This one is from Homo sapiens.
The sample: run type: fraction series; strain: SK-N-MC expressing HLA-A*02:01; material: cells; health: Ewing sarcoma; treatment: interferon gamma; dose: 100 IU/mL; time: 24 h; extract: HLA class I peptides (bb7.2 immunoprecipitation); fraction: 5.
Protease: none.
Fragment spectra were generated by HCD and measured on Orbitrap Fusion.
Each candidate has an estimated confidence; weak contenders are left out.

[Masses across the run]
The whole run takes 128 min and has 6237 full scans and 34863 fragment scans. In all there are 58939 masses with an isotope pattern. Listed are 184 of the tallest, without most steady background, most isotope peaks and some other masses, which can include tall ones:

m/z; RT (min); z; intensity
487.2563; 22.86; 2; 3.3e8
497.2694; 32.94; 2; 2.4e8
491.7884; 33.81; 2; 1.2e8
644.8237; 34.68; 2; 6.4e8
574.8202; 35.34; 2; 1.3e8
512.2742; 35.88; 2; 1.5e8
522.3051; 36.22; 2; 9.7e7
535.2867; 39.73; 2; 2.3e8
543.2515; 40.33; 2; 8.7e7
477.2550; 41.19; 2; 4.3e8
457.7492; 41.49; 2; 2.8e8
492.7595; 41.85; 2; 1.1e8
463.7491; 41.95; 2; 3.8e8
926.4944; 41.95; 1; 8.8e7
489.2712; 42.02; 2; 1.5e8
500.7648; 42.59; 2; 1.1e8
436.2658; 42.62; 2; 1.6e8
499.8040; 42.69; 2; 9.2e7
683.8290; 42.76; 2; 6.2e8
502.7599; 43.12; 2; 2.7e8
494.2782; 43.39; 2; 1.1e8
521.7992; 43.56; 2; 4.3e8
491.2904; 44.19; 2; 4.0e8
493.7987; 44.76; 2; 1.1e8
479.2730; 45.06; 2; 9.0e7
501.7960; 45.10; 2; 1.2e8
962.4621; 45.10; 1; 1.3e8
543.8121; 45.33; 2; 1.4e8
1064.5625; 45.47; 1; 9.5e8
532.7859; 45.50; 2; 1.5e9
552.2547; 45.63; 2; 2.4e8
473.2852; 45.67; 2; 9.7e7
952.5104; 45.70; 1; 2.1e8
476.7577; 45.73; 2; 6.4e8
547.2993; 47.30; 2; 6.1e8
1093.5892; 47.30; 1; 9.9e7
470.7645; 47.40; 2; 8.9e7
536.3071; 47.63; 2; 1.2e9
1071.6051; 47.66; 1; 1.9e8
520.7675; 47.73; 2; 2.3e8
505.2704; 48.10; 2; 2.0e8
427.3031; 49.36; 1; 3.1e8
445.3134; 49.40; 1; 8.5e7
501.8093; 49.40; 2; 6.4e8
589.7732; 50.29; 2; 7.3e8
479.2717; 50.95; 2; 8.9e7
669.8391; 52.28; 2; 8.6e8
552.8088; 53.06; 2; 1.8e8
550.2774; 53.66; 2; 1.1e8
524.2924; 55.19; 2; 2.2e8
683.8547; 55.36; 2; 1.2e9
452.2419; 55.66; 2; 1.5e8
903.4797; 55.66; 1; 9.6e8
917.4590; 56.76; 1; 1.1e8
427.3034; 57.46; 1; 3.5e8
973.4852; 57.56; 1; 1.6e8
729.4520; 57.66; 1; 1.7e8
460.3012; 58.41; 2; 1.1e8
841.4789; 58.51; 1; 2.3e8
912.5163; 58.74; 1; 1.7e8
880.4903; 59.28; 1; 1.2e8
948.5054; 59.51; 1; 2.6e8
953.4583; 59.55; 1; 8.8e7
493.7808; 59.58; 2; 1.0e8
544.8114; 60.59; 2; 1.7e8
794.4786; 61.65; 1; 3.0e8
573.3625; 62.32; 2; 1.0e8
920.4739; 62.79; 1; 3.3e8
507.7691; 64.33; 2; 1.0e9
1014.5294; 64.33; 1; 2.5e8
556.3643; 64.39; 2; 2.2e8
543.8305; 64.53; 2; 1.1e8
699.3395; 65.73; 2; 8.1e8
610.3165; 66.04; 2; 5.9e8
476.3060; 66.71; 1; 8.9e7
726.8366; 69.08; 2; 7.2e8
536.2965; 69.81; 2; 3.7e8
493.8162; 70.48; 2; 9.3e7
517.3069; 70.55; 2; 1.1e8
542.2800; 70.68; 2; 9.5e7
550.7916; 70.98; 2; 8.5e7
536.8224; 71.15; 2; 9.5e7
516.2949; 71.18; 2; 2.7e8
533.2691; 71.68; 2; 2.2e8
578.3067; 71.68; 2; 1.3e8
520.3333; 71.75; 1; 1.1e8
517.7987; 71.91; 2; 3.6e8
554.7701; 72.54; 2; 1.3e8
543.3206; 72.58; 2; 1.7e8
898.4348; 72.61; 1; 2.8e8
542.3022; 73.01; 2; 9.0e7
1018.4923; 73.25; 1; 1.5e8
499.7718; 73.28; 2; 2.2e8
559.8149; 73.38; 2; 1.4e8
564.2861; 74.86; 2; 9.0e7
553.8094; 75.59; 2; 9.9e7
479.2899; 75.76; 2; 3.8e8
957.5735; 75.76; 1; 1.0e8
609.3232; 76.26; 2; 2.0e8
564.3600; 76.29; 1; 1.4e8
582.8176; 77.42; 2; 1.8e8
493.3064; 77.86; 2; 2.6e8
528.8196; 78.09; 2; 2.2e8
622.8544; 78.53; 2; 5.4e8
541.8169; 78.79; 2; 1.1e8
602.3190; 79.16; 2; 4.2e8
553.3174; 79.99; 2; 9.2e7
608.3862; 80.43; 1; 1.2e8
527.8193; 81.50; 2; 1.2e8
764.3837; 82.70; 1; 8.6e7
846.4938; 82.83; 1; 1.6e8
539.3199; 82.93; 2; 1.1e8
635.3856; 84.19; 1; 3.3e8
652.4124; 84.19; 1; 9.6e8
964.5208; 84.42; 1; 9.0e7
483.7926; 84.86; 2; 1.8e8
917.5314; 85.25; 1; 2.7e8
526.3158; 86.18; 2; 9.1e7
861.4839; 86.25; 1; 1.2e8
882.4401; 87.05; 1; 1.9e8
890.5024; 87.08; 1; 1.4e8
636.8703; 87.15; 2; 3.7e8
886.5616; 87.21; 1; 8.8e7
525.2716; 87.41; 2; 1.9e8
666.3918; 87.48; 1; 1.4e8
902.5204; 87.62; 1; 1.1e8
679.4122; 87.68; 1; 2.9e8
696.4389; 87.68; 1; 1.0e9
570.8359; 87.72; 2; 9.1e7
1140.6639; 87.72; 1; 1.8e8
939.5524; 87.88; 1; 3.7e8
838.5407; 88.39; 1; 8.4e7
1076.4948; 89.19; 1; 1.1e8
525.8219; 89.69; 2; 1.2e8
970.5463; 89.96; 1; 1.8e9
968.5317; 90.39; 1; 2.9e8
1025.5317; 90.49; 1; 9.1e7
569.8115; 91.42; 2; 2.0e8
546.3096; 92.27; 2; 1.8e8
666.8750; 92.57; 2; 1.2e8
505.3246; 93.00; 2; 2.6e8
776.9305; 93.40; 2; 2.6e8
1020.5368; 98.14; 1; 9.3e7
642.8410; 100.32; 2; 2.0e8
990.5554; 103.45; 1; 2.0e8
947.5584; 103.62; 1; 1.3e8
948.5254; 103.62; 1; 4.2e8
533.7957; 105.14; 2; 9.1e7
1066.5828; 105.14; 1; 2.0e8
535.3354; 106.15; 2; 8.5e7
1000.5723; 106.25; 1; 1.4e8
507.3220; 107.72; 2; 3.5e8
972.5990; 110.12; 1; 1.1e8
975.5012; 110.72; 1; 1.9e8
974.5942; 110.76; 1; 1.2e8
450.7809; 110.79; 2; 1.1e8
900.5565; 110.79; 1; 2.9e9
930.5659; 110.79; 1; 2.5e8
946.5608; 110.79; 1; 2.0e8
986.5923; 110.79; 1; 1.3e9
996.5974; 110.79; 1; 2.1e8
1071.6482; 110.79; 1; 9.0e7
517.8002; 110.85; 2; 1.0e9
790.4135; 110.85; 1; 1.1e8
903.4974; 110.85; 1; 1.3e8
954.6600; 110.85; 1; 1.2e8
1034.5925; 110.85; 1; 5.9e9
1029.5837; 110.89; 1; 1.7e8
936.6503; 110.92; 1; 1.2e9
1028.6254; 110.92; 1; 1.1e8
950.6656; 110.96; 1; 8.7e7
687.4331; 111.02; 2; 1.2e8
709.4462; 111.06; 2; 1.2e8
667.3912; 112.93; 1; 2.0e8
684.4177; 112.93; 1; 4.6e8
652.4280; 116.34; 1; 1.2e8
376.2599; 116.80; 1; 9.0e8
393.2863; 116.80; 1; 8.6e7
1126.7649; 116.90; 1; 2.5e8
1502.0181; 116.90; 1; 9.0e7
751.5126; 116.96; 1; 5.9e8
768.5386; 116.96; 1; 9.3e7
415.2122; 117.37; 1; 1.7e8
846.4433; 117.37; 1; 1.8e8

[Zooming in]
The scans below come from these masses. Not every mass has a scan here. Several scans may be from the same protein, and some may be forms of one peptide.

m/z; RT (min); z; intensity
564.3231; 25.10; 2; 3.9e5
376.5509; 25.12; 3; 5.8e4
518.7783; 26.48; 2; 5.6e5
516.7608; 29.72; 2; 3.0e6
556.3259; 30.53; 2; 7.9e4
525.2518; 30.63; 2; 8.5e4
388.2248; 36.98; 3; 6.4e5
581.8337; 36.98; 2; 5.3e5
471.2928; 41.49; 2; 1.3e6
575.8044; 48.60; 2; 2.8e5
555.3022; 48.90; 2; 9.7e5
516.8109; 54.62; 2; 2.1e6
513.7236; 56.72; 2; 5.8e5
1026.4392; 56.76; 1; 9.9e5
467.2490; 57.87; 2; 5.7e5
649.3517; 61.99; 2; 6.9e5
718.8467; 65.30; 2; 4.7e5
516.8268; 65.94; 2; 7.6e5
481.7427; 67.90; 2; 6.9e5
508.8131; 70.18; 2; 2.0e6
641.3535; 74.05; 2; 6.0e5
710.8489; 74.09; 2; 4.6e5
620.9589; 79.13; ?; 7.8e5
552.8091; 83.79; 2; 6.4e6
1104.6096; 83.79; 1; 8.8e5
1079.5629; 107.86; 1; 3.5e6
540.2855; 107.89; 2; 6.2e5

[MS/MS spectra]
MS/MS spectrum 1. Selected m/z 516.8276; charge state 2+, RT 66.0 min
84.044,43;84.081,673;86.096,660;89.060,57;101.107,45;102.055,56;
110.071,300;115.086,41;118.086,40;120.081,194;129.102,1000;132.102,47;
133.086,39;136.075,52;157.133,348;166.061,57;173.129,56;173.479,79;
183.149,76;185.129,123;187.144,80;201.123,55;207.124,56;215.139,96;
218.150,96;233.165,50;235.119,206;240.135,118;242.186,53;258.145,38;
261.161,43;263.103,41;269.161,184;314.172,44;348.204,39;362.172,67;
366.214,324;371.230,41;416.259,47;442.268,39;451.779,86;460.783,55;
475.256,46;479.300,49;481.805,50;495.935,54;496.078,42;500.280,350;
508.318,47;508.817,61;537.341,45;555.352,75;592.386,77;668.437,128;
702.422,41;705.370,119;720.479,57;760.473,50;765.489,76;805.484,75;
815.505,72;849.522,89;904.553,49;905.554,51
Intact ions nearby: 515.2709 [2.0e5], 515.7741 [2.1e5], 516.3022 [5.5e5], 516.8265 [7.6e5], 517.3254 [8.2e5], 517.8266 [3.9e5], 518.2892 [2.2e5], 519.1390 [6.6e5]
Explained peaks: y2 218.150, y7 805.484, y8 904.553, b4 442.268, b6 702.422, b7 815.505, y2-NH3 201.123, a1 101.107, precursor-NH3(2+) 508.318, imm. K-NH3 84.081, imm. L/I 86.096, imm. F 120.081, y8 13C 905.554
Ranking:
1. KVVDFLLKA (0.98)
Protein: Lysophosphatidylcholine acyltransferase 1 (LPCAT1, Q8NF37)
Probably mixed in: ALEKLLPHI (2+, m/z 517.33): y1 132.102, b2 185.129, y2 269.161, b3 314.172, y3 366.214, y4 479.300, b5 555.352, y5 592.386, b6 668.437, y6 720.479, b7 765.489, y7 849.522

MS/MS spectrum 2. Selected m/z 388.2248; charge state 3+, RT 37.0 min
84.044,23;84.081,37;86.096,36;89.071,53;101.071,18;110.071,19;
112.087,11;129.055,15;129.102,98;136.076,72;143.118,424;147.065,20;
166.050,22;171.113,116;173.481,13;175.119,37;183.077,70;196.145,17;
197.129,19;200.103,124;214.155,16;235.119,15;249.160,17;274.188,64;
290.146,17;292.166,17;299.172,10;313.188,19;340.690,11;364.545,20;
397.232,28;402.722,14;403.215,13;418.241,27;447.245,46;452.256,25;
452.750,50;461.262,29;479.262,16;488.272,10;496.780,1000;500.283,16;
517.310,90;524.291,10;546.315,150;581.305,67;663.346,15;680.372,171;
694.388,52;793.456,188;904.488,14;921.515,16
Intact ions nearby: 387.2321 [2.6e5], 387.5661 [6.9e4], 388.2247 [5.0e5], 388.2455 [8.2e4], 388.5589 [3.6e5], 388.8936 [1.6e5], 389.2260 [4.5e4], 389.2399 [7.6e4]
Explained peaks: y2 274.188, y4 517.310, y5 680.372, y5(2+) 340.690, y6 793.456, y6(2+) 397.232, y7 921.515, y7(2+) 461.262, y8(2+) 496.780, y9(2+) 546.315, y9(3+) 364.545, b2 171.113, y4-NH3 500.283, y5-NH3 663.346, y7-NH3 904.488, y7-H2O(2+) 452.256, y7-NH3(2+) 452.750, y8-NH3(2+) 488.272, a2 143.118, a3 214.155, internal AQ 200.103, internal YK 292.166, internal VAQ 299.172, internal AQL 313.188, imm. Q-NH3 84.044, imm. K-NH3 84.081, imm. L/I 86.096, imm. Q 101.071, imm. R-NH3 112.087, imm. Y 136.076
Ranking:
1. AVAQLYKDRV (0.99)
Protein: HUWE1-associated protein modifying stress responses 1 (HAPSTR1, Q14CZ0)

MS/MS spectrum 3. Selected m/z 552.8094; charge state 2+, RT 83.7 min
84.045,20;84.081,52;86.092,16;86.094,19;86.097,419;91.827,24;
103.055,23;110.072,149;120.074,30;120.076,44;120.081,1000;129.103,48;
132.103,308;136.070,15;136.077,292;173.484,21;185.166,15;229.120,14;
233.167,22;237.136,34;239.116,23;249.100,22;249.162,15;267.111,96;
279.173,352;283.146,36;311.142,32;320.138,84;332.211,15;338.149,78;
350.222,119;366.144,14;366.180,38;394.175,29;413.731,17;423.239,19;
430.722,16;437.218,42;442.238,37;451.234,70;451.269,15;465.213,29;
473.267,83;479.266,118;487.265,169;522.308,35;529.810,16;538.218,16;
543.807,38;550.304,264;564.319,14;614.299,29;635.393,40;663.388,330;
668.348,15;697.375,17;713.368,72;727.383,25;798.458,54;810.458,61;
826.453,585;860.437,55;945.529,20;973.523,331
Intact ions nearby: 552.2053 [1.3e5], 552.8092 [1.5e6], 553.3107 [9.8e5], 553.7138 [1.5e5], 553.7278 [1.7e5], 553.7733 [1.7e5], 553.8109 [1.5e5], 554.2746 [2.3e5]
Explained peaks: y1 132.103, y2 279.173, y3 442.238, b3 350.222, b4 479.266, b5 550.304, b6 663.388, b7 826.453, b7(2+) 413.731, b8 973.523, b8(2+) 487.265, b3-H2O 332.211, a2 185.166, a4 451.269, a5 522.308, a6 635.393, a7 798.458, a8 945.529, precursor-H2O(2+) 543.807, internal VH 237.136, internal HE-CO 239.116, internal HE-H2O 249.100, internal HE 267.111, internal YF-CO 283.146, internal YF 311.142, internal HEA-H2O 320.138, internal HEA 338.149, internal VHE 366.180, internal VHEA 437.218, internal HEAL 451.234, imm. E-H2O 84.045, imm. L/I 86.097, imm. H 110.072, imm. F 120.081, imm. Y 136.077
Ranking:
1. IVHEALYFL (0.99)
Protein: Methylsterol monooxygenase 1 (MSMO1, Q15800)

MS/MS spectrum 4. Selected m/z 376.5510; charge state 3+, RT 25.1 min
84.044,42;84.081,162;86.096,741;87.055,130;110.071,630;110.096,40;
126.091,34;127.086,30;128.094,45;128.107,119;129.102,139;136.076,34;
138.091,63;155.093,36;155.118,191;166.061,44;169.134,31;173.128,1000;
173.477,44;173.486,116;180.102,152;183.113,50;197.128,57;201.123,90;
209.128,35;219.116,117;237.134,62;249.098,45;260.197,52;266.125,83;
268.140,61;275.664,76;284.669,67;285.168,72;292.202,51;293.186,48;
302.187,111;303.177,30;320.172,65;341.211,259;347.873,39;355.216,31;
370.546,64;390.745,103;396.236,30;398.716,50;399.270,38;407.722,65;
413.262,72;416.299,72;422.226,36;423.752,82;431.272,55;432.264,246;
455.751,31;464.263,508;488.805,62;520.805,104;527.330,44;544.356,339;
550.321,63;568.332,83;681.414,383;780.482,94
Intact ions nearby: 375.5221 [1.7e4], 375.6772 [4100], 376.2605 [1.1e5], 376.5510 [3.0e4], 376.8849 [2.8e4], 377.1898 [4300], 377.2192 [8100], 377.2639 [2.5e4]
Explained peaks: y2 260.197, y3 416.299, y4 544.356, y5 681.414, y5(2+) 341.211, y6 780.482, y6(2+) 390.745, y7(2+) 464.263, y8(2+) 520.805, b2 201.123, y3-NH3 399.270, y4-NH3 527.330, y7-CH4SO(2+) 432.264, y7-NH3(2+) 455.751, y8-CH4SO(2+) 488.805, b2-H2O 183.113, a2 173.128, precursor-CH4SO(3+) 355.216, precursor-H2O(3+) 370.546, internal VH 237.134, internal HQ 266.125, internal QR 285.168, internal QRK 413.262, internal HQR 422.226, internal HQRK 550.321, imm. Q-NH3 84.044, imm. K-NH3 84.081, imm. L/I 86.096, imm. H 110.071
Ranking:
1. SLM[+15.9949]VHQRKL (0.99)
Protein: SWI/SNF-related matrix-associated actin-dependent regulator of chromatin subfamily E member 1 (SMARCE1, Q969G3)

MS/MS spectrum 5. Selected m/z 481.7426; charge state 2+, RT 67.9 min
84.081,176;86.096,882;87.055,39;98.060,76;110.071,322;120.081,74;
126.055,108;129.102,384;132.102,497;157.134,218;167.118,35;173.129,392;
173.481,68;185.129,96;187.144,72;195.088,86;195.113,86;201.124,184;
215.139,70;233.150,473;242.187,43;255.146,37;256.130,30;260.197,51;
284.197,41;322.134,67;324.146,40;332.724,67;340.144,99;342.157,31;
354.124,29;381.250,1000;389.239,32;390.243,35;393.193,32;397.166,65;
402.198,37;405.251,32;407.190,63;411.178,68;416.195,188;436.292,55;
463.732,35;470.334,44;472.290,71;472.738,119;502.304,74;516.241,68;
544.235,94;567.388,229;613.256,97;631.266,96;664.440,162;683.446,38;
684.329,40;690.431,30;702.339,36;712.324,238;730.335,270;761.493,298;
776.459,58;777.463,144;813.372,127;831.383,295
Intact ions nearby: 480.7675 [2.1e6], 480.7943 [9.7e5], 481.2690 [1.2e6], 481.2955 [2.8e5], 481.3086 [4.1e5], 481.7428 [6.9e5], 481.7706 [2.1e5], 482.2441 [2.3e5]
Explained peaks: y1 132.102, y2 233.150, b3 340.144, b4 397.166, b5 544.235, b6 631.266, b7 730.335, b8 831.383, b8(2+) 416.195, y2-H2O 215.139, b3-H2O 322.134, b6-H2O 613.256, b7-H2O 712.324, b8-H2O 813.372, b8-H2O(2+) 407.190, a5 516.241, a7 702.339, precursor-H2O(2+) 472.738, internal VT-CO 173.129, internal HG 195.088, internal VT 201.124, internal HGF 342.157, imm. L/I 86.096, imm. H 110.071, imm. F 120.081
Ranking:
1. AMHGFSVTL (0.99)
Protein: Chitobiosyldiphosphodolichol beta-mannosyltransferase (ALG1, Q9BT22)

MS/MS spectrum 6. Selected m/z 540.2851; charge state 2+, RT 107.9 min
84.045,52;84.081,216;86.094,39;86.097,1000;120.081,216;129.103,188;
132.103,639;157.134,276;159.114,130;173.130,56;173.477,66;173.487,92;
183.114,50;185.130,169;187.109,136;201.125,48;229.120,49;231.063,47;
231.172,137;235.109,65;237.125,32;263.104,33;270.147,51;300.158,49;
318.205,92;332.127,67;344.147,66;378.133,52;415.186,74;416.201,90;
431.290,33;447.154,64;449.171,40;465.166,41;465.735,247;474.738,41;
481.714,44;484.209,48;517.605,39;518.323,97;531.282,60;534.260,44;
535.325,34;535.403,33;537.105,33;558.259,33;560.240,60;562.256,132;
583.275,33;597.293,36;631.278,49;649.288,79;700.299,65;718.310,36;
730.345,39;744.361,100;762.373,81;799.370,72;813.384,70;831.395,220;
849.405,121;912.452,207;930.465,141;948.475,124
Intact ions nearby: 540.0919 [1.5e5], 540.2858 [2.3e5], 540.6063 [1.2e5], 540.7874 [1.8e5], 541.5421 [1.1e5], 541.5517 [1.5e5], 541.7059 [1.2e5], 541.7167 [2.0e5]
Explained peaks: y1 132.103, y2 231.172, y3 318.205, y4 431.290, y5 518.323, b2 185.130, b3 300.158, b4 415.186, b5 562.256, b6 649.288, b7 762.373, b8 849.405, b9 948.475, b6-H2O 631.278, b7-H2O 744.361, b8-H2O 831.395, b9-H2O 930.465, a2 157.134, a5 534.260, precursor-H2O(2+) 531.282, internal SV-CO 159.114, internal SI-CO 173.130, internal SI-H2O 183.114, internal SV 187.109, internal SI 201.125, internal LD 229.120, internal DD 231.063, internal FS 235.109, internal DF 263.104, internal LDD 344.147, internal DDF 378.133, internal DDFS 465.166, imm. L/I 86.097, imm. F 120.081
Ranking:
1. ALDDFSISVL (0.99)
Protein: WD repeat-containing protein 36 (WDR36, Q8NI36)

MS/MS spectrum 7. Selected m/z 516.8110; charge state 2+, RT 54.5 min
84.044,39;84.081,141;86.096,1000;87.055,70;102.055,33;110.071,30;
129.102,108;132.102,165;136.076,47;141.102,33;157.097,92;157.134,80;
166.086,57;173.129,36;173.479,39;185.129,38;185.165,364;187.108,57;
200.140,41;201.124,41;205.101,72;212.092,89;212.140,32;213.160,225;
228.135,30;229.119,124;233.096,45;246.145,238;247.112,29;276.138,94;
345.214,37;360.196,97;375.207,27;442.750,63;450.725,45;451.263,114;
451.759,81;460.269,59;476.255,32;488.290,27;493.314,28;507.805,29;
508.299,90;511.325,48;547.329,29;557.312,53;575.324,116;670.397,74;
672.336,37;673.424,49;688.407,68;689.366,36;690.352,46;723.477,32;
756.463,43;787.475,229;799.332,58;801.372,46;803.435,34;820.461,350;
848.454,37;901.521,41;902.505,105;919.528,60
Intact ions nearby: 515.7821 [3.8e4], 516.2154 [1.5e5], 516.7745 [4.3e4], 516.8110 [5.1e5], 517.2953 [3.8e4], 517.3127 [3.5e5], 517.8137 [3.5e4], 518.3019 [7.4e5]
Explained peaks: y1 132.102, y2 246.145, y3 345.214, y6 673.424, y7 820.461, y8 919.528, y8(2+) 460.269, b2 213.160, b3 360.196, b4 488.290, b5 575.324, b6 688.407, b7 787.475, b8 901.521, b8(2+) 451.263, y2-H2O 228.135, y2-NH3 229.119, y7-CH4SO 756.463, y7-NH3 803.435, y8-NH3 902.505, y8-NH3(2+) 451.759, b5-CH4SO 511.325, b5-H2O 557.312, b6-H2O 670.397, b7-CH4SO 723.477, b8-NH3(2+) 442.750, a2 185.165, a5 547.329, precursor-H2O(2+) 507.805, precursor-NH3(2+) 508.299, internal SI-CO 173.129, internal SI 201.124, internal VM[+15.9949] 247.112, internal M[+15.9949]K 276.138, internal VM[+15.9949]K 375.207, internal M[+15.9949]KSI 476.255, imm. K-NH3 84.081, imm. L/I 86.096, imm. N 87.055
Ranking:
1. IVM[+15.9949]KSIVNL (0.99)
Protein: Protein strawberry notch homolog 1 (SBNO1, A3KN83)

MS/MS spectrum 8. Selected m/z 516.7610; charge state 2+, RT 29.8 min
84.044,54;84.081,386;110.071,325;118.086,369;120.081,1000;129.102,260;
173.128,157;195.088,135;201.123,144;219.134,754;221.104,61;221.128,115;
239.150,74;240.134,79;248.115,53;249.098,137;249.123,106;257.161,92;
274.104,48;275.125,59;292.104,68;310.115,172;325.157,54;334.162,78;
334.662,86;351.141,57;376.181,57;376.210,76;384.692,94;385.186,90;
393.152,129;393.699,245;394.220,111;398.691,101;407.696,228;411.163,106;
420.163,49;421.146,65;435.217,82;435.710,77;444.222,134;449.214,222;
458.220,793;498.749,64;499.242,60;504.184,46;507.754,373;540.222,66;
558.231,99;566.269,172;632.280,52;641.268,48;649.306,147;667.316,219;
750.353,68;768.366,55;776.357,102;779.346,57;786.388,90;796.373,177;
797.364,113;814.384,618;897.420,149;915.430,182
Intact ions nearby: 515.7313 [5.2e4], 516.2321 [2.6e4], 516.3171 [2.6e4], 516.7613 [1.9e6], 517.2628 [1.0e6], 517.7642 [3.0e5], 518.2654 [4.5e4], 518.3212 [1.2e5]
Explained peaks: y1 118.086, y2 219.134, y7 776.357, b2 257.161, b3 394.220, b5 566.269, b6 667.316, b6(2+) 334.162, b7 814.384, b7(2+) 407.696, b8 915.430, b8(2+) 458.220, y2-H2O 201.123, b2-H2O 239.150, b2-NH3 240.134, b3-H2O 376.210, b5-NH3(2+) 275.125, b6-H2O 649.306, b6-H2O(2+) 325.157, b7-H2O 796.373, b7-NH3 797.364, b7-H2O(2+) 398.691, b8-H2O 897.420, b8-H2O(2+) 449.214, a7 786.388, precursor-H2O(2+) 507.754, internal HG 195.088, internal TF-CO 221.128, internal TF 249.123, internal GDT 274.104, internal HGD 310.115, internal HGDT 411.163, imm. Q-NH3 84.044, imm. K-NH3 84.081, imm. H 110.071, imm. F 120.081
Ranking:
1. KQHGDTFTV (0.95)
Protein: Cytochrome P450 7B1 (CYP7B1, O75881)

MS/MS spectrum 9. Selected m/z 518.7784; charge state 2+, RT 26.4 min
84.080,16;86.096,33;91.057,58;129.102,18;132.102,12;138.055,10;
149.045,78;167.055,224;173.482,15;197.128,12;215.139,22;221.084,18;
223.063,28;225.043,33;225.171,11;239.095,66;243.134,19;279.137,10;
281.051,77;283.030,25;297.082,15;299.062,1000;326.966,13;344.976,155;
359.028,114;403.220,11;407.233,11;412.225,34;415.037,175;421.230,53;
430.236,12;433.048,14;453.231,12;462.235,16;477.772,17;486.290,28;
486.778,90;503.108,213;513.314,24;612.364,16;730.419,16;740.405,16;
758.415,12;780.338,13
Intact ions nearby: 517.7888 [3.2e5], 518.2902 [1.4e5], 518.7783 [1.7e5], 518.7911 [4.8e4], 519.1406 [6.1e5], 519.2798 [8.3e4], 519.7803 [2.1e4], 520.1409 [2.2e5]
Explained peaks: y1 132.102, y2 279.137, b4 513.314, b7 758.415, b8(2+) 453.231, y2-CH4SO 215.139, y4-CH4SO 403.220, b7-H2O 740.405, a7 730.419, precursor-CH4SO(2+) 486.778, imm. K-NH3 84.080, imm. L/I 86.096
Ranking:
1. RLKDGSTM[+15.9949]L (0.90)
Protein: Ankyrin repeat and KH domain-containing protein 1 (ANKHD1, Q8IWZ3) (or a close relative)

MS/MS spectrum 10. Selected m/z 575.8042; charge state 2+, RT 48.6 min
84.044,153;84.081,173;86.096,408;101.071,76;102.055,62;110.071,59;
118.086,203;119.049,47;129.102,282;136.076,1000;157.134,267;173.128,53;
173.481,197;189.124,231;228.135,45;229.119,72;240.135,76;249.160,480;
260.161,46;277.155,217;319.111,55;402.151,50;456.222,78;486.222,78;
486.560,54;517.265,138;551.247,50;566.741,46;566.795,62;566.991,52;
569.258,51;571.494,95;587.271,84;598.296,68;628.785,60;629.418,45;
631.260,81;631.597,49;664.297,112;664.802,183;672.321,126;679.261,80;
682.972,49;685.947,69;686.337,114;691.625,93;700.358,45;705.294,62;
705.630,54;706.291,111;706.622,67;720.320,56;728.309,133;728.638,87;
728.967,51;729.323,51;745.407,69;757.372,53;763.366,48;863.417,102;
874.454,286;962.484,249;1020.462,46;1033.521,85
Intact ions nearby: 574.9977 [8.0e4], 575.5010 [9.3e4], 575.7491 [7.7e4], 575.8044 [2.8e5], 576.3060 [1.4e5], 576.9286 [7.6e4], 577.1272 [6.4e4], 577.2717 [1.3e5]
Explained peaks: y1 118.086, y2 189.124, y7 745.407, y8 874.454, b2 277.155, b7 863.417, b8 962.484, b9 1033.521, b9(2+) 517.265, a2 249.160, precursor-H2O(2+) 566.795, imm. E-H2O 84.044, imm. K-NH3 84.081, imm. L/I 86.096, imm. E 102.055, imm. Y 136.076
Ranking:
1. YLEEEKAVAV (0.70)
Protein: Lethal(3)malignant brain tumor-like protein 3 (L3MBTL3, Q96JM7), if the peptide is right

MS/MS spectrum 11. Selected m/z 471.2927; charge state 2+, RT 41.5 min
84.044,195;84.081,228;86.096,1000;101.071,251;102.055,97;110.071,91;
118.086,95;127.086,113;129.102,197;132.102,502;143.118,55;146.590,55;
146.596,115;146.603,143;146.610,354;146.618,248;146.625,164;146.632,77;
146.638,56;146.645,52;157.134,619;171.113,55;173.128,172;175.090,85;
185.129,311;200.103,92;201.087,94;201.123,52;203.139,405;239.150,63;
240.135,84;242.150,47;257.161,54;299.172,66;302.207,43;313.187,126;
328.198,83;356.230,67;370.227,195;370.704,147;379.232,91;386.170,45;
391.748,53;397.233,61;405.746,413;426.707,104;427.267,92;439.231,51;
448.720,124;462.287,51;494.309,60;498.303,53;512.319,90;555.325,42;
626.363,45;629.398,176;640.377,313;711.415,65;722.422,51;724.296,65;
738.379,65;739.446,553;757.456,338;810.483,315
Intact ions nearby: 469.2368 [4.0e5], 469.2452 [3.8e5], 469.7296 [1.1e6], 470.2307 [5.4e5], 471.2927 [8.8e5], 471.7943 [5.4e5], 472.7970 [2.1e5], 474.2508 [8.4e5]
Explained peaks: y1 132.102, y2 203.139, y3 302.207, y6 629.398, y7 757.456, y7(2+) 379.232, b2 185.129, b3 313.187, b5 512.319, b6 640.377, b7 739.446, b7(2+) 370.227, b8 810.483, b8(2+) 405.746, b5-H2O 494.309, b7-NH3 722.422, b8-NH3(2+) 397.233, a2 157.134, precursor-H2O(2+) 462.287, internal VA-CO 143.118, internal VA 171.113, internal AQ 200.103, internal LQ 242.150, internal QK 257.161, internal AQV 299.172, internal QKA 328.198, internal KAQV 427.267, imm. Q-NH3 84.044, imm. K-NH3 84.081, imm. L/I 86.096, imm. Q 101.071
Ranking:
1. ALQKAQVAL (0.99)
Protein: Lysophosphatidylcholine acyltransferase 1 (LPCAT1, Q8NF37)

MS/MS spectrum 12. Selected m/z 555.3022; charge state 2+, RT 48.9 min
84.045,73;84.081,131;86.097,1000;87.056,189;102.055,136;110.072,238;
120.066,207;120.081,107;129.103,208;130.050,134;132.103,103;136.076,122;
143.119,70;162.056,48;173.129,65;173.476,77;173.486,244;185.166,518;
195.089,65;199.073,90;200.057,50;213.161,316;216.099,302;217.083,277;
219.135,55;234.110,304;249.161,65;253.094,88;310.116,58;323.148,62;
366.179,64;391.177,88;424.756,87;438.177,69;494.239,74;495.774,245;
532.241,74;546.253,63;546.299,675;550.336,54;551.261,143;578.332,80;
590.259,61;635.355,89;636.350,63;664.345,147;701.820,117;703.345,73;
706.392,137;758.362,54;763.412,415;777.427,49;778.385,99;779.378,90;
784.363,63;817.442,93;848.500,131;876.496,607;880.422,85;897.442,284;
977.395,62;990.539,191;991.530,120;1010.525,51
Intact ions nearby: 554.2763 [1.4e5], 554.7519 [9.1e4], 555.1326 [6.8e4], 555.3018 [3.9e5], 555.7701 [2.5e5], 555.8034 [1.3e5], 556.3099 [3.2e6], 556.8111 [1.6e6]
Explained peaks: y1 120.066, y2 234.110, y8 784.363, y9 897.442, y10 1010.525, b2 213.161, b5 578.332, b6 635.355, b7 706.392, b8 763.412, b9 876.496, b10 990.539, b10(2+) 495.774, y1-H2O 102.055, y2-H2O 216.099, y2-NH3 217.083, y9-NH3 880.422, a2 185.166, a5 550.336, a9 848.500, precursor-H2O(2+) 546.299, internal HG 195.089, internal DH 253.094, internal DHG 310.116, internal HGAG 323.148, internal LDH 366.179, imm. L/I 86.097, imm. N 87.056, imm. H 110.072
Ranking:
1. VLLDHGAGINT (0.99)
Protein: Ankyrin repeat and KH domain-containing protein 1 (ANKHD1, Q8IWZ3)

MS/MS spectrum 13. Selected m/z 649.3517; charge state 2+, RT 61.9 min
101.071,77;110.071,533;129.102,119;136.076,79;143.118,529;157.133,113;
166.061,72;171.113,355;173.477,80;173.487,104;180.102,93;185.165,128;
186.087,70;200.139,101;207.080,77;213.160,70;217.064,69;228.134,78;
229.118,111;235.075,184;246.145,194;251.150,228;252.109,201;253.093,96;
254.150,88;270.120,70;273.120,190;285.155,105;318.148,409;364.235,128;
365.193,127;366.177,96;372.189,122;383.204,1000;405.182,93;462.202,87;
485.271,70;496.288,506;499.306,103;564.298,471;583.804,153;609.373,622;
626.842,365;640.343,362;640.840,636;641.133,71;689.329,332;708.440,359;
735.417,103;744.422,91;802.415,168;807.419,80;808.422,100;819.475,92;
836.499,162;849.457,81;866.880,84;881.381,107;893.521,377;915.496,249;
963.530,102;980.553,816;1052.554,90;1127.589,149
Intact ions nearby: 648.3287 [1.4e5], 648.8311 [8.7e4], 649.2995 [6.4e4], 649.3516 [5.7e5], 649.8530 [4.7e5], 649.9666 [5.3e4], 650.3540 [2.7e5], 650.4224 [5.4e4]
Explained peaks: y2 246.145, y3 383.204, y4 496.288, y5 609.373, y6 708.440, y7 836.499, y8 893.521, y9 980.553, y10 1127.589, y10(2+) 564.298, b2 171.113, b3 318.148, b4 405.182, b5 462.202, b7 689.329, b8 802.415, b9 915.496, b10 1052.554, b11(2+) 583.804, y2-H2O 228.134, y2-NH3 229.118, y3-H2O 365.193, y3-NH3 366.177, y7-NH3 819.475, y9-NH3 963.530, b3-CH4SO 254.150, a2 143.118, precursor-H2O(2+) 640.343, precursor-NH3(2+) 640.840, internal VI-CO 185.165, internal GQ 186.087, internal M[+15.9949]S-CO 207.080, internal VI 213.160, internal M[+15.9949]S-H2O 217.064, internal M[+15.9949]S 235.075, internal IH 251.150, internal HN 252.109, internal SGQ 273.120, internal GQV 285.155, internal IIH 364.235, internal SGQV 372.189, imm. Q 101.071, imm. H 110.071
Ranking:
1. GLM[+15.9949]SGQVIIHNI (0.99)
Protein: WD repeat-containing protein 36 (WDR36, Q8NI36)

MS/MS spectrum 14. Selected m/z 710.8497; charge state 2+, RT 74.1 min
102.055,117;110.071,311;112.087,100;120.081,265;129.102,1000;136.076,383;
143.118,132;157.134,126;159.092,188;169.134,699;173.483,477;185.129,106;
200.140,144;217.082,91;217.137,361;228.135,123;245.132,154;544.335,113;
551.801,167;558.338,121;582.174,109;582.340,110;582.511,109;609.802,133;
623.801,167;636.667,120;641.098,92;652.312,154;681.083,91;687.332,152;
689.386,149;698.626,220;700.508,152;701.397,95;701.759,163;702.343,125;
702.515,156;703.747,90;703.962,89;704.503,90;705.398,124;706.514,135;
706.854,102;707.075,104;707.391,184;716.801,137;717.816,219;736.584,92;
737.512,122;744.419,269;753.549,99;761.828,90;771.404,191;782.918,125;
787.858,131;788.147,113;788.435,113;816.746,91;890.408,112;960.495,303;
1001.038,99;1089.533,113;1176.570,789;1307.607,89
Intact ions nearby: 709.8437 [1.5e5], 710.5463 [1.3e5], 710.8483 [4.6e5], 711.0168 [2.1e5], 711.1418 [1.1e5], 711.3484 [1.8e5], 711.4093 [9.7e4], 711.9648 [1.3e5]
Explained peaks: y5 558.338, y6 744.419, y8 960.495, y9 1089.533, y10 1176.570, y11 1307.607, b2 245.132, b10(2+) 623.801, b11(2+) 652.312, a2 217.137, precursor-NH3(2+) 702.343, imm. E 102.055, imm. R-NH3 112.087, imm. W 159.092
Ranking:
1. LMSESEWRNLGV (0.99)
Protein: Cyclin-dependent kinases regulatory subunit 1 (CKS1B, P61024)

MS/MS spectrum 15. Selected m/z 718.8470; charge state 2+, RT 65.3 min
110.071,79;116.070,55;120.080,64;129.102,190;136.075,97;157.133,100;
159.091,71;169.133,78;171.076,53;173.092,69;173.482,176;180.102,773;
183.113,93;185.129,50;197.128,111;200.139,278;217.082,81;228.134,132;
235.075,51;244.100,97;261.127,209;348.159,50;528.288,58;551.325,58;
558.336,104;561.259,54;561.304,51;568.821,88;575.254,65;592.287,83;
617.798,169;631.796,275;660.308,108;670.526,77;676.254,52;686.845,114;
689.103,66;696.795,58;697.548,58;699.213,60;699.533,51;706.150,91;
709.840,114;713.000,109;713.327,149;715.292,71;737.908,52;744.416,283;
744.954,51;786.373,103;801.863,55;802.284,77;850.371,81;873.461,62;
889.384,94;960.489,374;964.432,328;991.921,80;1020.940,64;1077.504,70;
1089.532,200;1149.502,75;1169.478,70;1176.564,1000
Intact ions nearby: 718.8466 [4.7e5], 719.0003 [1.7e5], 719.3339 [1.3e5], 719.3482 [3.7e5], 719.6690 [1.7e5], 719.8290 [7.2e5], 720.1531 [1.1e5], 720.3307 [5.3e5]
Compared with scan 14, the neutral mass is about 15.99 Da heavier. Shared peaks include that scan's y5, y6, y8, y9 and y10. Moved by the same mass, divided by the ion's charge: scan 14's b2 to 261.127, b10(2+) to 631.796, b11(2+) to 660.308.
Explained peaks: y5 558.336, y6 744.416, y7 873.461, y8 960.489, y9 1089.532, y10 1176.564, b2 261.127, b3 348.159, b9 1149.502, b9(2+) 575.254, b10(2+) 631.796, b11(2+) 660.308, b2-CH4SO 197.128, precursor-CH4SO(2+) 686.845, precursor-H2O(2+) 709.840, imm. W 159.091
Ranking:
1. LM[+15.9949]SESEWRNLGV (0.99)
Protein: Cyclin-dependent kinases regulatory subunit 1 (CKS1B, P61024)

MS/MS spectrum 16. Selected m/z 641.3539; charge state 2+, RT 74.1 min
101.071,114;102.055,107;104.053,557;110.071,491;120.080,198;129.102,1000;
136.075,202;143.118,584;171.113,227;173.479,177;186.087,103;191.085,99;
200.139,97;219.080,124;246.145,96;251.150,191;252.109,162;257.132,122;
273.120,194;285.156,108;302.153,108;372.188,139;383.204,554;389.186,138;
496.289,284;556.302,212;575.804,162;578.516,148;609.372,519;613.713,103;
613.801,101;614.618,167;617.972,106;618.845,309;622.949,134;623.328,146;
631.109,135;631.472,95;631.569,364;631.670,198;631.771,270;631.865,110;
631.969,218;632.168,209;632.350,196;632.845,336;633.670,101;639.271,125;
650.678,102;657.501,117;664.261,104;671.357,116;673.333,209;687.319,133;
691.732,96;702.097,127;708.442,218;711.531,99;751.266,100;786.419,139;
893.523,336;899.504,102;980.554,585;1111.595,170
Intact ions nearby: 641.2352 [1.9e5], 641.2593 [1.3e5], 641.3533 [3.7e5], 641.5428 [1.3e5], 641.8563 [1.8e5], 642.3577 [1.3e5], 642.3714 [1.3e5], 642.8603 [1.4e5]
Compared with scan 13, this peptide measures about 16.00 Da lighter. The peaks in common include that scan's b2, y2, y3, y4, y5, y6, y8 and y9. Shifted by that mass: scan 13's b3 to 302.153, b4 to 389.186, b7 to 673.333, b8 to 786.419, b9 to 899.504.
Explained peaks: y2 246.145, y3 383.204, y4 496.289, y5 609.372, y6 708.442, y8 893.523, y9 980.554, y10 1111.595, y10(2+) 556.302, b2 171.113, b3 302.153, b4 389.186, b7 673.333, b8 786.419, b9 899.504, b11(2+) 575.804, a2 143.118, precursor-H2O(2+) 632.350, precursor-NH3(2+) 632.845, internal GQ 186.087, internal MS-CO 191.085, internal MS 219.080, internal IH 251.150, internal HN 252.109, internal SGQ 273.120, internal GQV 285.156, internal SGQV 372.188, imm. Q 101.071, imm. M 104.053, imm. H 110.071
Ranking:
1. GLMSGQVIIHNI (0.99)
Protein: WD repeat-containing protein 36 (WDR36, Q8NI36)

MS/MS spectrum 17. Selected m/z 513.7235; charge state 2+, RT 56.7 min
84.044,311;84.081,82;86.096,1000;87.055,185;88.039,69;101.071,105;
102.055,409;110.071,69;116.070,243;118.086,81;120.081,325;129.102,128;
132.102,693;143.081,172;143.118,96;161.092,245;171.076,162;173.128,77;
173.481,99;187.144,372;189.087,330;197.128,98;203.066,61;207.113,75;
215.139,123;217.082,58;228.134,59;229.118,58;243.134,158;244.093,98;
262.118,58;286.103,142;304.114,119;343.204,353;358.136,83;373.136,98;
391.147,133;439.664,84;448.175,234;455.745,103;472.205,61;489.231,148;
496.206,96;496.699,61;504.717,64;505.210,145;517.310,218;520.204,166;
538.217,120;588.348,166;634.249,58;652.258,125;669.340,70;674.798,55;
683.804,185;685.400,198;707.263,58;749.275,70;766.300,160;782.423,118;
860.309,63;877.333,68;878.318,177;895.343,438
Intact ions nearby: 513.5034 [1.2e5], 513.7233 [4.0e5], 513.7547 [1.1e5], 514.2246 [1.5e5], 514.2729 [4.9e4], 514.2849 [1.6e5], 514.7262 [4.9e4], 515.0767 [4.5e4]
Explained peaks: y1 132.102, y4 489.231, b2 189.087, b3 304.114, b4 391.147, b5 538.217, b6 652.258, b7 766.300, b8 895.343, y2-H2O 243.134, y4-NH3 472.205, b2-H2O 171.076, b3-H2O 286.103, b4-H2O 373.136, b5-H2O 520.204, b6-H2O 634.249, b7-NH3 749.275, b8-H2O 877.333, b8-NH3 878.318, a2 161.092, precursor-H2O(2+) 504.717, precursor-NH3(2+) 505.210, internal DS 203.066, internal TD 217.082, internal NE 244.093, internal FN 262.118, internal NNE 358.136, imm. E-H2O 84.044, imm. L/I 86.096, imm. N 87.055, imm. D 88.039, imm. E 102.055, imm. F 120.081
Ranking:
1. STDSFNNEL (0.99)
Protein: SWI/SNF-related matrix-associated actin-dependent regulator of chromatin subfamily E member 1 (SMARCE1, Q969G3)

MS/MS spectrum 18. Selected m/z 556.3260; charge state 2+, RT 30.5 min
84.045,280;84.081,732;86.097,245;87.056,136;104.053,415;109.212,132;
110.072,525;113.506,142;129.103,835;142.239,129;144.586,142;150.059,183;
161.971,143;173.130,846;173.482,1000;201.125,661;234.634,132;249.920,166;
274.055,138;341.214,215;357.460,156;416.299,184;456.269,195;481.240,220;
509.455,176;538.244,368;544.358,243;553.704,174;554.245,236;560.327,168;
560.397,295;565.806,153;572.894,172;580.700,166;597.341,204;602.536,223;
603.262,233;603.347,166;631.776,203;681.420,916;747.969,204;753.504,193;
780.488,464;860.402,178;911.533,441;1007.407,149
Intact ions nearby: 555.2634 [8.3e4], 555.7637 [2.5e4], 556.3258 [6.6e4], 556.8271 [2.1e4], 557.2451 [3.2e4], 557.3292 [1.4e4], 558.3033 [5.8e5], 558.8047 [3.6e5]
Against scan 4, this peptide measures about 15.99 Da lighter. Recurring here: that scan's b2, y3, y4, y5, y5(2+) and y6. Shifted by that mass, divided by the ion's charge: that scan's y7(2+) to 456.269.
Explained peaks: y3 416.299, y4 544.358, y5 681.420, y5(2+) 341.214, y6 780.488, y7 911.533, y7(2+) 456.269, b2 201.125, a2 173.130, imm. Q-NH3 84.045, imm. K-NH3 84.081, imm. L/I 86.097, imm. M 104.053, imm. H 110.072
Ranking:
1. SLMVHQRKL (0.99)
Protein: SWI/SNF-related matrix-associated actin-dependent regulator of chromatin subfamily E member 1 (SMARCE1, Q969G3)

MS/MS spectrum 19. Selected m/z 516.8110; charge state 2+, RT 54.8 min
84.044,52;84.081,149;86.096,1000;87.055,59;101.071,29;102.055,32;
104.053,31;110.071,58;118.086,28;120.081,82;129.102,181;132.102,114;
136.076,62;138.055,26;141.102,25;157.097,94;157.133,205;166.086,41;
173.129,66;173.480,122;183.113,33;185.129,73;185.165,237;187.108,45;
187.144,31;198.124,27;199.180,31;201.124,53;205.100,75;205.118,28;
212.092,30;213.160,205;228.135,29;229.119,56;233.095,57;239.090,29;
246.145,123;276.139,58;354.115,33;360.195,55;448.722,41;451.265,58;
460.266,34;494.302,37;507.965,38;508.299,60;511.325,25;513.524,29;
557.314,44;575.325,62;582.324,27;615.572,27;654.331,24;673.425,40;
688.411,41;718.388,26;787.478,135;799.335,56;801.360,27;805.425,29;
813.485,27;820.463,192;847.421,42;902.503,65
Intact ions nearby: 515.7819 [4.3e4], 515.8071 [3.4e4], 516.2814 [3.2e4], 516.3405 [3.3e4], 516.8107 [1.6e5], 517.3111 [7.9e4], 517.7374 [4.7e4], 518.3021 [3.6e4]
The same precursor as scan 7 and at about the same time. Shared peaks include that scan's b6, b7, b8(2+), y1, y2, y6, y7 and y8(2+).
Explained peaks: y1 132.102, y2 246.145, y6 673.425, y7 820.463, y8(2+) 460.266, b2 213.160, b3 360.195, b5 575.325, b6 688.411, b7 787.478, b8(2+) 451.265, y2-H2O 228.135, y2-NH3 229.119, y8-NH3 902.503, b5-CH4SO 511.325, b5-H2O 557.314, a2 185.165, precursor-NH3(2+) 508.299, internal SI-CO 173.129, internal SI-H2O 183.113, internal SI 201.124, internal M[+15.9949]K 276.139, imm. K-NH3 84.081, imm. L/I 86.096, imm. N 87.055, imm. M 104.053
Ranking:
1. IVM[+15.9949]KSIVNL (0.99)
Protein: Protein strawberry notch homolog 1 (SBNO1, A3KN83)

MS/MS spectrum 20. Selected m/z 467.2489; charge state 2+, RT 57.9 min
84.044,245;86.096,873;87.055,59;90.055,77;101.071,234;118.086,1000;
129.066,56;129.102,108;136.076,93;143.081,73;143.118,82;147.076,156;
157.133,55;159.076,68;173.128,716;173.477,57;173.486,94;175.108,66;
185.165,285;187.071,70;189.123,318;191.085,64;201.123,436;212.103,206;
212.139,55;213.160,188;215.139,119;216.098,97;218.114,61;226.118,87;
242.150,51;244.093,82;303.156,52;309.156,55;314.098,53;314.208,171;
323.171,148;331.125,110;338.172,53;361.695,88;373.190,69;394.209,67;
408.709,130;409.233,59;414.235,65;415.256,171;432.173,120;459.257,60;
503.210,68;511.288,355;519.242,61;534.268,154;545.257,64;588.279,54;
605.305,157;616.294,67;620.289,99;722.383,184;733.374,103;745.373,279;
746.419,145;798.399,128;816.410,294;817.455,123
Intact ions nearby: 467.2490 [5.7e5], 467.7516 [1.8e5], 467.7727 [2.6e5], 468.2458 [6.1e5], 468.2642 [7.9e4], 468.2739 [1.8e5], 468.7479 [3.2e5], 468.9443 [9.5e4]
Explained peaks: y1 118.086, y2 189.123, y5 519.242, y6 620.289, y7 733.374, b2 201.123, b3 314.208, b4 415.256, b7 745.373, b8 816.410, b8-H2O 798.399, a2 173.128, internal DA-CO 159.076, internal DA 187.071, internal IT 215.139, internal SQ 216.098, internal QD 244.093, internal SQD 331.125, internal TSQD 432.173, imm. Q-NH3 84.044, imm. L/I 86.096, imm. Q 101.071
Ranking:
1. SLITSQDAV (0.99)
Protein: Protein strawberry notch homolog 1 (SBNO1, A3KN83)
Probably mixed in: VLPNPPQAV (2+, m/z 467.77): b2 213.160, y4 414.235, y5 511.288, y7 722.383, b7 746.419, b8 817.455

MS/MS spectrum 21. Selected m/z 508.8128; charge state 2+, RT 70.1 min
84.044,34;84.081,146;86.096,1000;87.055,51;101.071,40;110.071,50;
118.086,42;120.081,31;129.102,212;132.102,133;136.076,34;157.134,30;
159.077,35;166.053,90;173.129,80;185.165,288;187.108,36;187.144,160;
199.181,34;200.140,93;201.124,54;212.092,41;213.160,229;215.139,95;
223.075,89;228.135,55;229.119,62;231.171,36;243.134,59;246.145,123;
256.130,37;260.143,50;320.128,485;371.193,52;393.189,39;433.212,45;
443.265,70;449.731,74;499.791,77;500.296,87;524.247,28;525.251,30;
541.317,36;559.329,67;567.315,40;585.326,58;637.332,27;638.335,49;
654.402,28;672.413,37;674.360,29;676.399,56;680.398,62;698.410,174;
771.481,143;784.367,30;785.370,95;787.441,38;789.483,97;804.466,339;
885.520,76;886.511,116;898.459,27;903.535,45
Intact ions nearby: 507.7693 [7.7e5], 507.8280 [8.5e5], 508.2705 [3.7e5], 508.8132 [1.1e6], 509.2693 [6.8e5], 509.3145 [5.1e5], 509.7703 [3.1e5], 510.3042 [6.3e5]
Against scan 7, this peptide measures about 16.00 Da lighter. Shared peaks include that scan's b2, y1 and y2. Moved by the same mass, divided by the ion's charge: that scan's b5 to 559.329, b6 to 672.413, b7 to 771.481, b8 to 885.520, b8(2+) to 443.265.
Explained peaks: y1 132.102, y2 246.145, y7 804.466, y8 903.535, b2 213.160, b5 559.329, b6 672.413, b7 771.481, b8 885.520, b8(2+) 443.265, y2-H2O 228.135, y2-NH3 229.119, y7-NH3 787.441, y8-NH3 886.511, b5-H2O 541.317, b6-H2O 654.402, a2 185.165, precursor-NH3(2+) 500.296, internal SI-CO 173.129, internal SI 201.124, internal MK 260.143, imm. K-NH3 84.081, imm. L/I 86.096, imm. N 87.055
Ranking:
1. IVMKSIVNL (0.99)
Protein: Protein strawberry notch homolog 1 (SBNO1, A3KN83)
Probably mixed in: TILEQIPGM[+15.9949] (2+, m/z 509.27): y1 166.053, b2 215.139, y2 223.075, y3 320.128, y4 433.212, b5 585.326, b6 698.410

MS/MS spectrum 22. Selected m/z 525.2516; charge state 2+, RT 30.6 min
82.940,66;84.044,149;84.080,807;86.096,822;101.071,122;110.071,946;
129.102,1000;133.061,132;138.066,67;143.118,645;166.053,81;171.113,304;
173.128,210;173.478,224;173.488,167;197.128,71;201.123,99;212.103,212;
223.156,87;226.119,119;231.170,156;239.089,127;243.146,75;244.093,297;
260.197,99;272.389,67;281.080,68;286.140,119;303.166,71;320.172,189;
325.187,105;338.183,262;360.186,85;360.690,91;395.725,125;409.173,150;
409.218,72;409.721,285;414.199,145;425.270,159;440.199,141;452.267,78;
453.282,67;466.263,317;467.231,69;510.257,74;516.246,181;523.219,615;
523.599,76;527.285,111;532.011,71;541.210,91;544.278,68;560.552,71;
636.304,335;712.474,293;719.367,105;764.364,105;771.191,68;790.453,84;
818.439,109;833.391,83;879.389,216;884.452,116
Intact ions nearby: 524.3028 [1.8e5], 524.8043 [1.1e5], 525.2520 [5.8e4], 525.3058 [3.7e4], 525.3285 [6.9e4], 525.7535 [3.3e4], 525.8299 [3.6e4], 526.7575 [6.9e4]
Explained peaks: y1 166.053, y2 281.080, y3 409.173, y4 523.219, y5 636.304, y6 764.364, y7 879.389, y7(2+) 440.199, b2 171.113, b3 286.140, b4 414.199, b5 527.285, b8 884.452, b5-NH3 510.257, a2 143.118, precursor-H2O(2+) 516.246, imm. Q-NH3 84.044, imm. K-NH3 84.080, imm. L/I 86.096, imm. Q 101.071
Ranking:
1. GLDQINKDM[+15.9949] (0.99)
Protein: Synaptosomal-associated protein 23 (SNAP23, O00161)

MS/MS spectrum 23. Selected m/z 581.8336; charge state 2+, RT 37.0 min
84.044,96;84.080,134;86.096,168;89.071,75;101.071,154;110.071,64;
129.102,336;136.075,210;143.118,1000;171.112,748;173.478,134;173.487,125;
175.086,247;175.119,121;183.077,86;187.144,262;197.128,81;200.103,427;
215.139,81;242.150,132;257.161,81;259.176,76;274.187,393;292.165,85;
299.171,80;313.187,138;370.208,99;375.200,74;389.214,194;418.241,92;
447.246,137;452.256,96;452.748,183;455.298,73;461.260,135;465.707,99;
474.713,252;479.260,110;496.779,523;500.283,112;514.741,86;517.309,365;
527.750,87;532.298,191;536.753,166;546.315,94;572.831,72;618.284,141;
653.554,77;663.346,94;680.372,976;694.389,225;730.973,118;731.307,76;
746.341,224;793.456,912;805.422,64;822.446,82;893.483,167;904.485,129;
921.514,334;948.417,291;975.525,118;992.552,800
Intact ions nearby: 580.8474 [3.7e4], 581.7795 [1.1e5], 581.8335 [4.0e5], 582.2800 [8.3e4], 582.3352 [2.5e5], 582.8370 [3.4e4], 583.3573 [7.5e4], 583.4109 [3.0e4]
Same neutral mass as scan 2, in a different charge state and at about the same time. The peaks in common include that scan's y2, y4, y5, y6, y7, y7(2+), y8(2+) and y9(2+).
Explained peaks: y2 274.187, y3 389.214, y4 517.309, y5 680.372, y6 793.456, y7 921.514, y7(2+) 461.260, y8 992.552, y8(2+) 496.779, y9(2+) 546.315, b2 171.112, b3 242.150, b4 370.208, y2-NH3 257.161, y4-NH3 500.283, y5-NH3 663.346, y7-NH3 904.485, y7-H2O(2+) 452.256, y7-NH3(2+) 452.748, y8-NH3 975.525, a2 143.118, precursor-H2O(2+) 572.831, internal AQ 200.103, internal YK 292.165, internal VAQ 299.171, internal AQL 313.187, imm. Q-NH3 84.044, imm. K-NH3 84.080, imm. L/I 86.096, imm. Q 101.071, imm. Y 136.075
Ranking:
1. AVAQLYKDRV (0.99)
Protein: HUWE1-associated protein modifying stress responses 1 (HAPSTR1, Q14CZ0)

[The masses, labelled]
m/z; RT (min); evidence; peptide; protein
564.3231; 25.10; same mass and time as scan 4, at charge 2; SLM[+15.9949]VHQRKL; SMARCE1
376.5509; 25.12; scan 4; SLM[+15.9949]VHQRKL; SMARCE1
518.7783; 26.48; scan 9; RLKDGSTM[+15.9949]L; ANKHD1 (or a close relative)
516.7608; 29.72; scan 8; KQHGDTFTV; CYP7B1
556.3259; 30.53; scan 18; SLMVHQRKL; SMARCE1
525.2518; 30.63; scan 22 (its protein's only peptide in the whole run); GLDQINKDM[+15.9949]; SNAP23 (rests on one peptide)
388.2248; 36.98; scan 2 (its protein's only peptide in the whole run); AVAQLYKDRV; HAPSTR1 (rests on one peptide)
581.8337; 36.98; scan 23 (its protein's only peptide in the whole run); AVAQLYKDRV; HAPSTR1 (rests on one peptide)
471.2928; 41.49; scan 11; ALQKAQVAL; LPCAT1
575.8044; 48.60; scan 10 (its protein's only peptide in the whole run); YLEEEKAVAV (uncertain); L3MBTL3, if the peptide is right (rests on one peptide)
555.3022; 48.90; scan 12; VLLDHGAGINT; ANKHD1
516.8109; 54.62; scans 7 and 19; IVM[+15.9949]KSIVNL; SBNO1
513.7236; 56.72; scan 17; STDSFNNEL; SMARCE1
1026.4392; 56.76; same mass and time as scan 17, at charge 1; STDSFNNEL; SMARCE1
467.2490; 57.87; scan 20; SLITSQDAV; SBNO1
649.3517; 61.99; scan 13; GLM[+15.9949]SGQVIIHNI; WDR36
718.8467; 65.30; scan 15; LM[+15.9949]SESEWRNLGV; CKS1B
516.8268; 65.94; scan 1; KVVDFLLKA; LPCAT1
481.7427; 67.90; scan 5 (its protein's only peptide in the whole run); AMHGFSVTL; ALG1 (rests on one peptide)
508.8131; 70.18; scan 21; IVMKSIVNL; SBNO1
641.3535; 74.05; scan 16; GLMSGQVIIHNI; WDR36
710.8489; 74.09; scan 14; LMSESEWRNLGV; CKS1B
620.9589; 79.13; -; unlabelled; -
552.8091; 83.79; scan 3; IVHEALYFL; MSMO1
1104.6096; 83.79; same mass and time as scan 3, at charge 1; IVHEALYFL; MSMO1
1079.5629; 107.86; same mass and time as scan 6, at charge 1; ALDDFSISVL; WDR36
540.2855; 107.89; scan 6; ALDDFSISVL; WDR36

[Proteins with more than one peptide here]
- Scans 1 and 11: 2 peptides of Lysophosphatidylcholine acyltransferase 1 (LPCAT1, Q8NF37). These scans cover residues 40-48 and 93-101 of its 534 residues.
- Scans 4, 17 and 18: 2 peptides of SWI/SNF-related matrix-associated actin-dependent regulator of chromatin subfamily E member 1 (SMARCE1, Q969G3). These scans cover residues 233-241 and 262-270 of its 411 residues.
- Scans 6, 13 and 16: 2 peptides of WD repeat-containing protein 36 (WDR36, Q8NI36). These scans cover residues 209-220 and 542-551 of its 895 residues.
- Scans 7, 19, 20 and 21: 2 peptides of Protein strawberry notch homolog 1 (SBNO1, A3KN83). These scans cover residues 840-848 and 1048-1056 of its 1393 residues.
- Scans 9 and 12: 2 peptides of Ankyrin repeat and KH domain-containing protein 1 (ANKHD1, Q8IWZ3). These scans cover residues 356-366 and 664-672 of its 2542 residues. 1 of the peptides could also come from a close relative.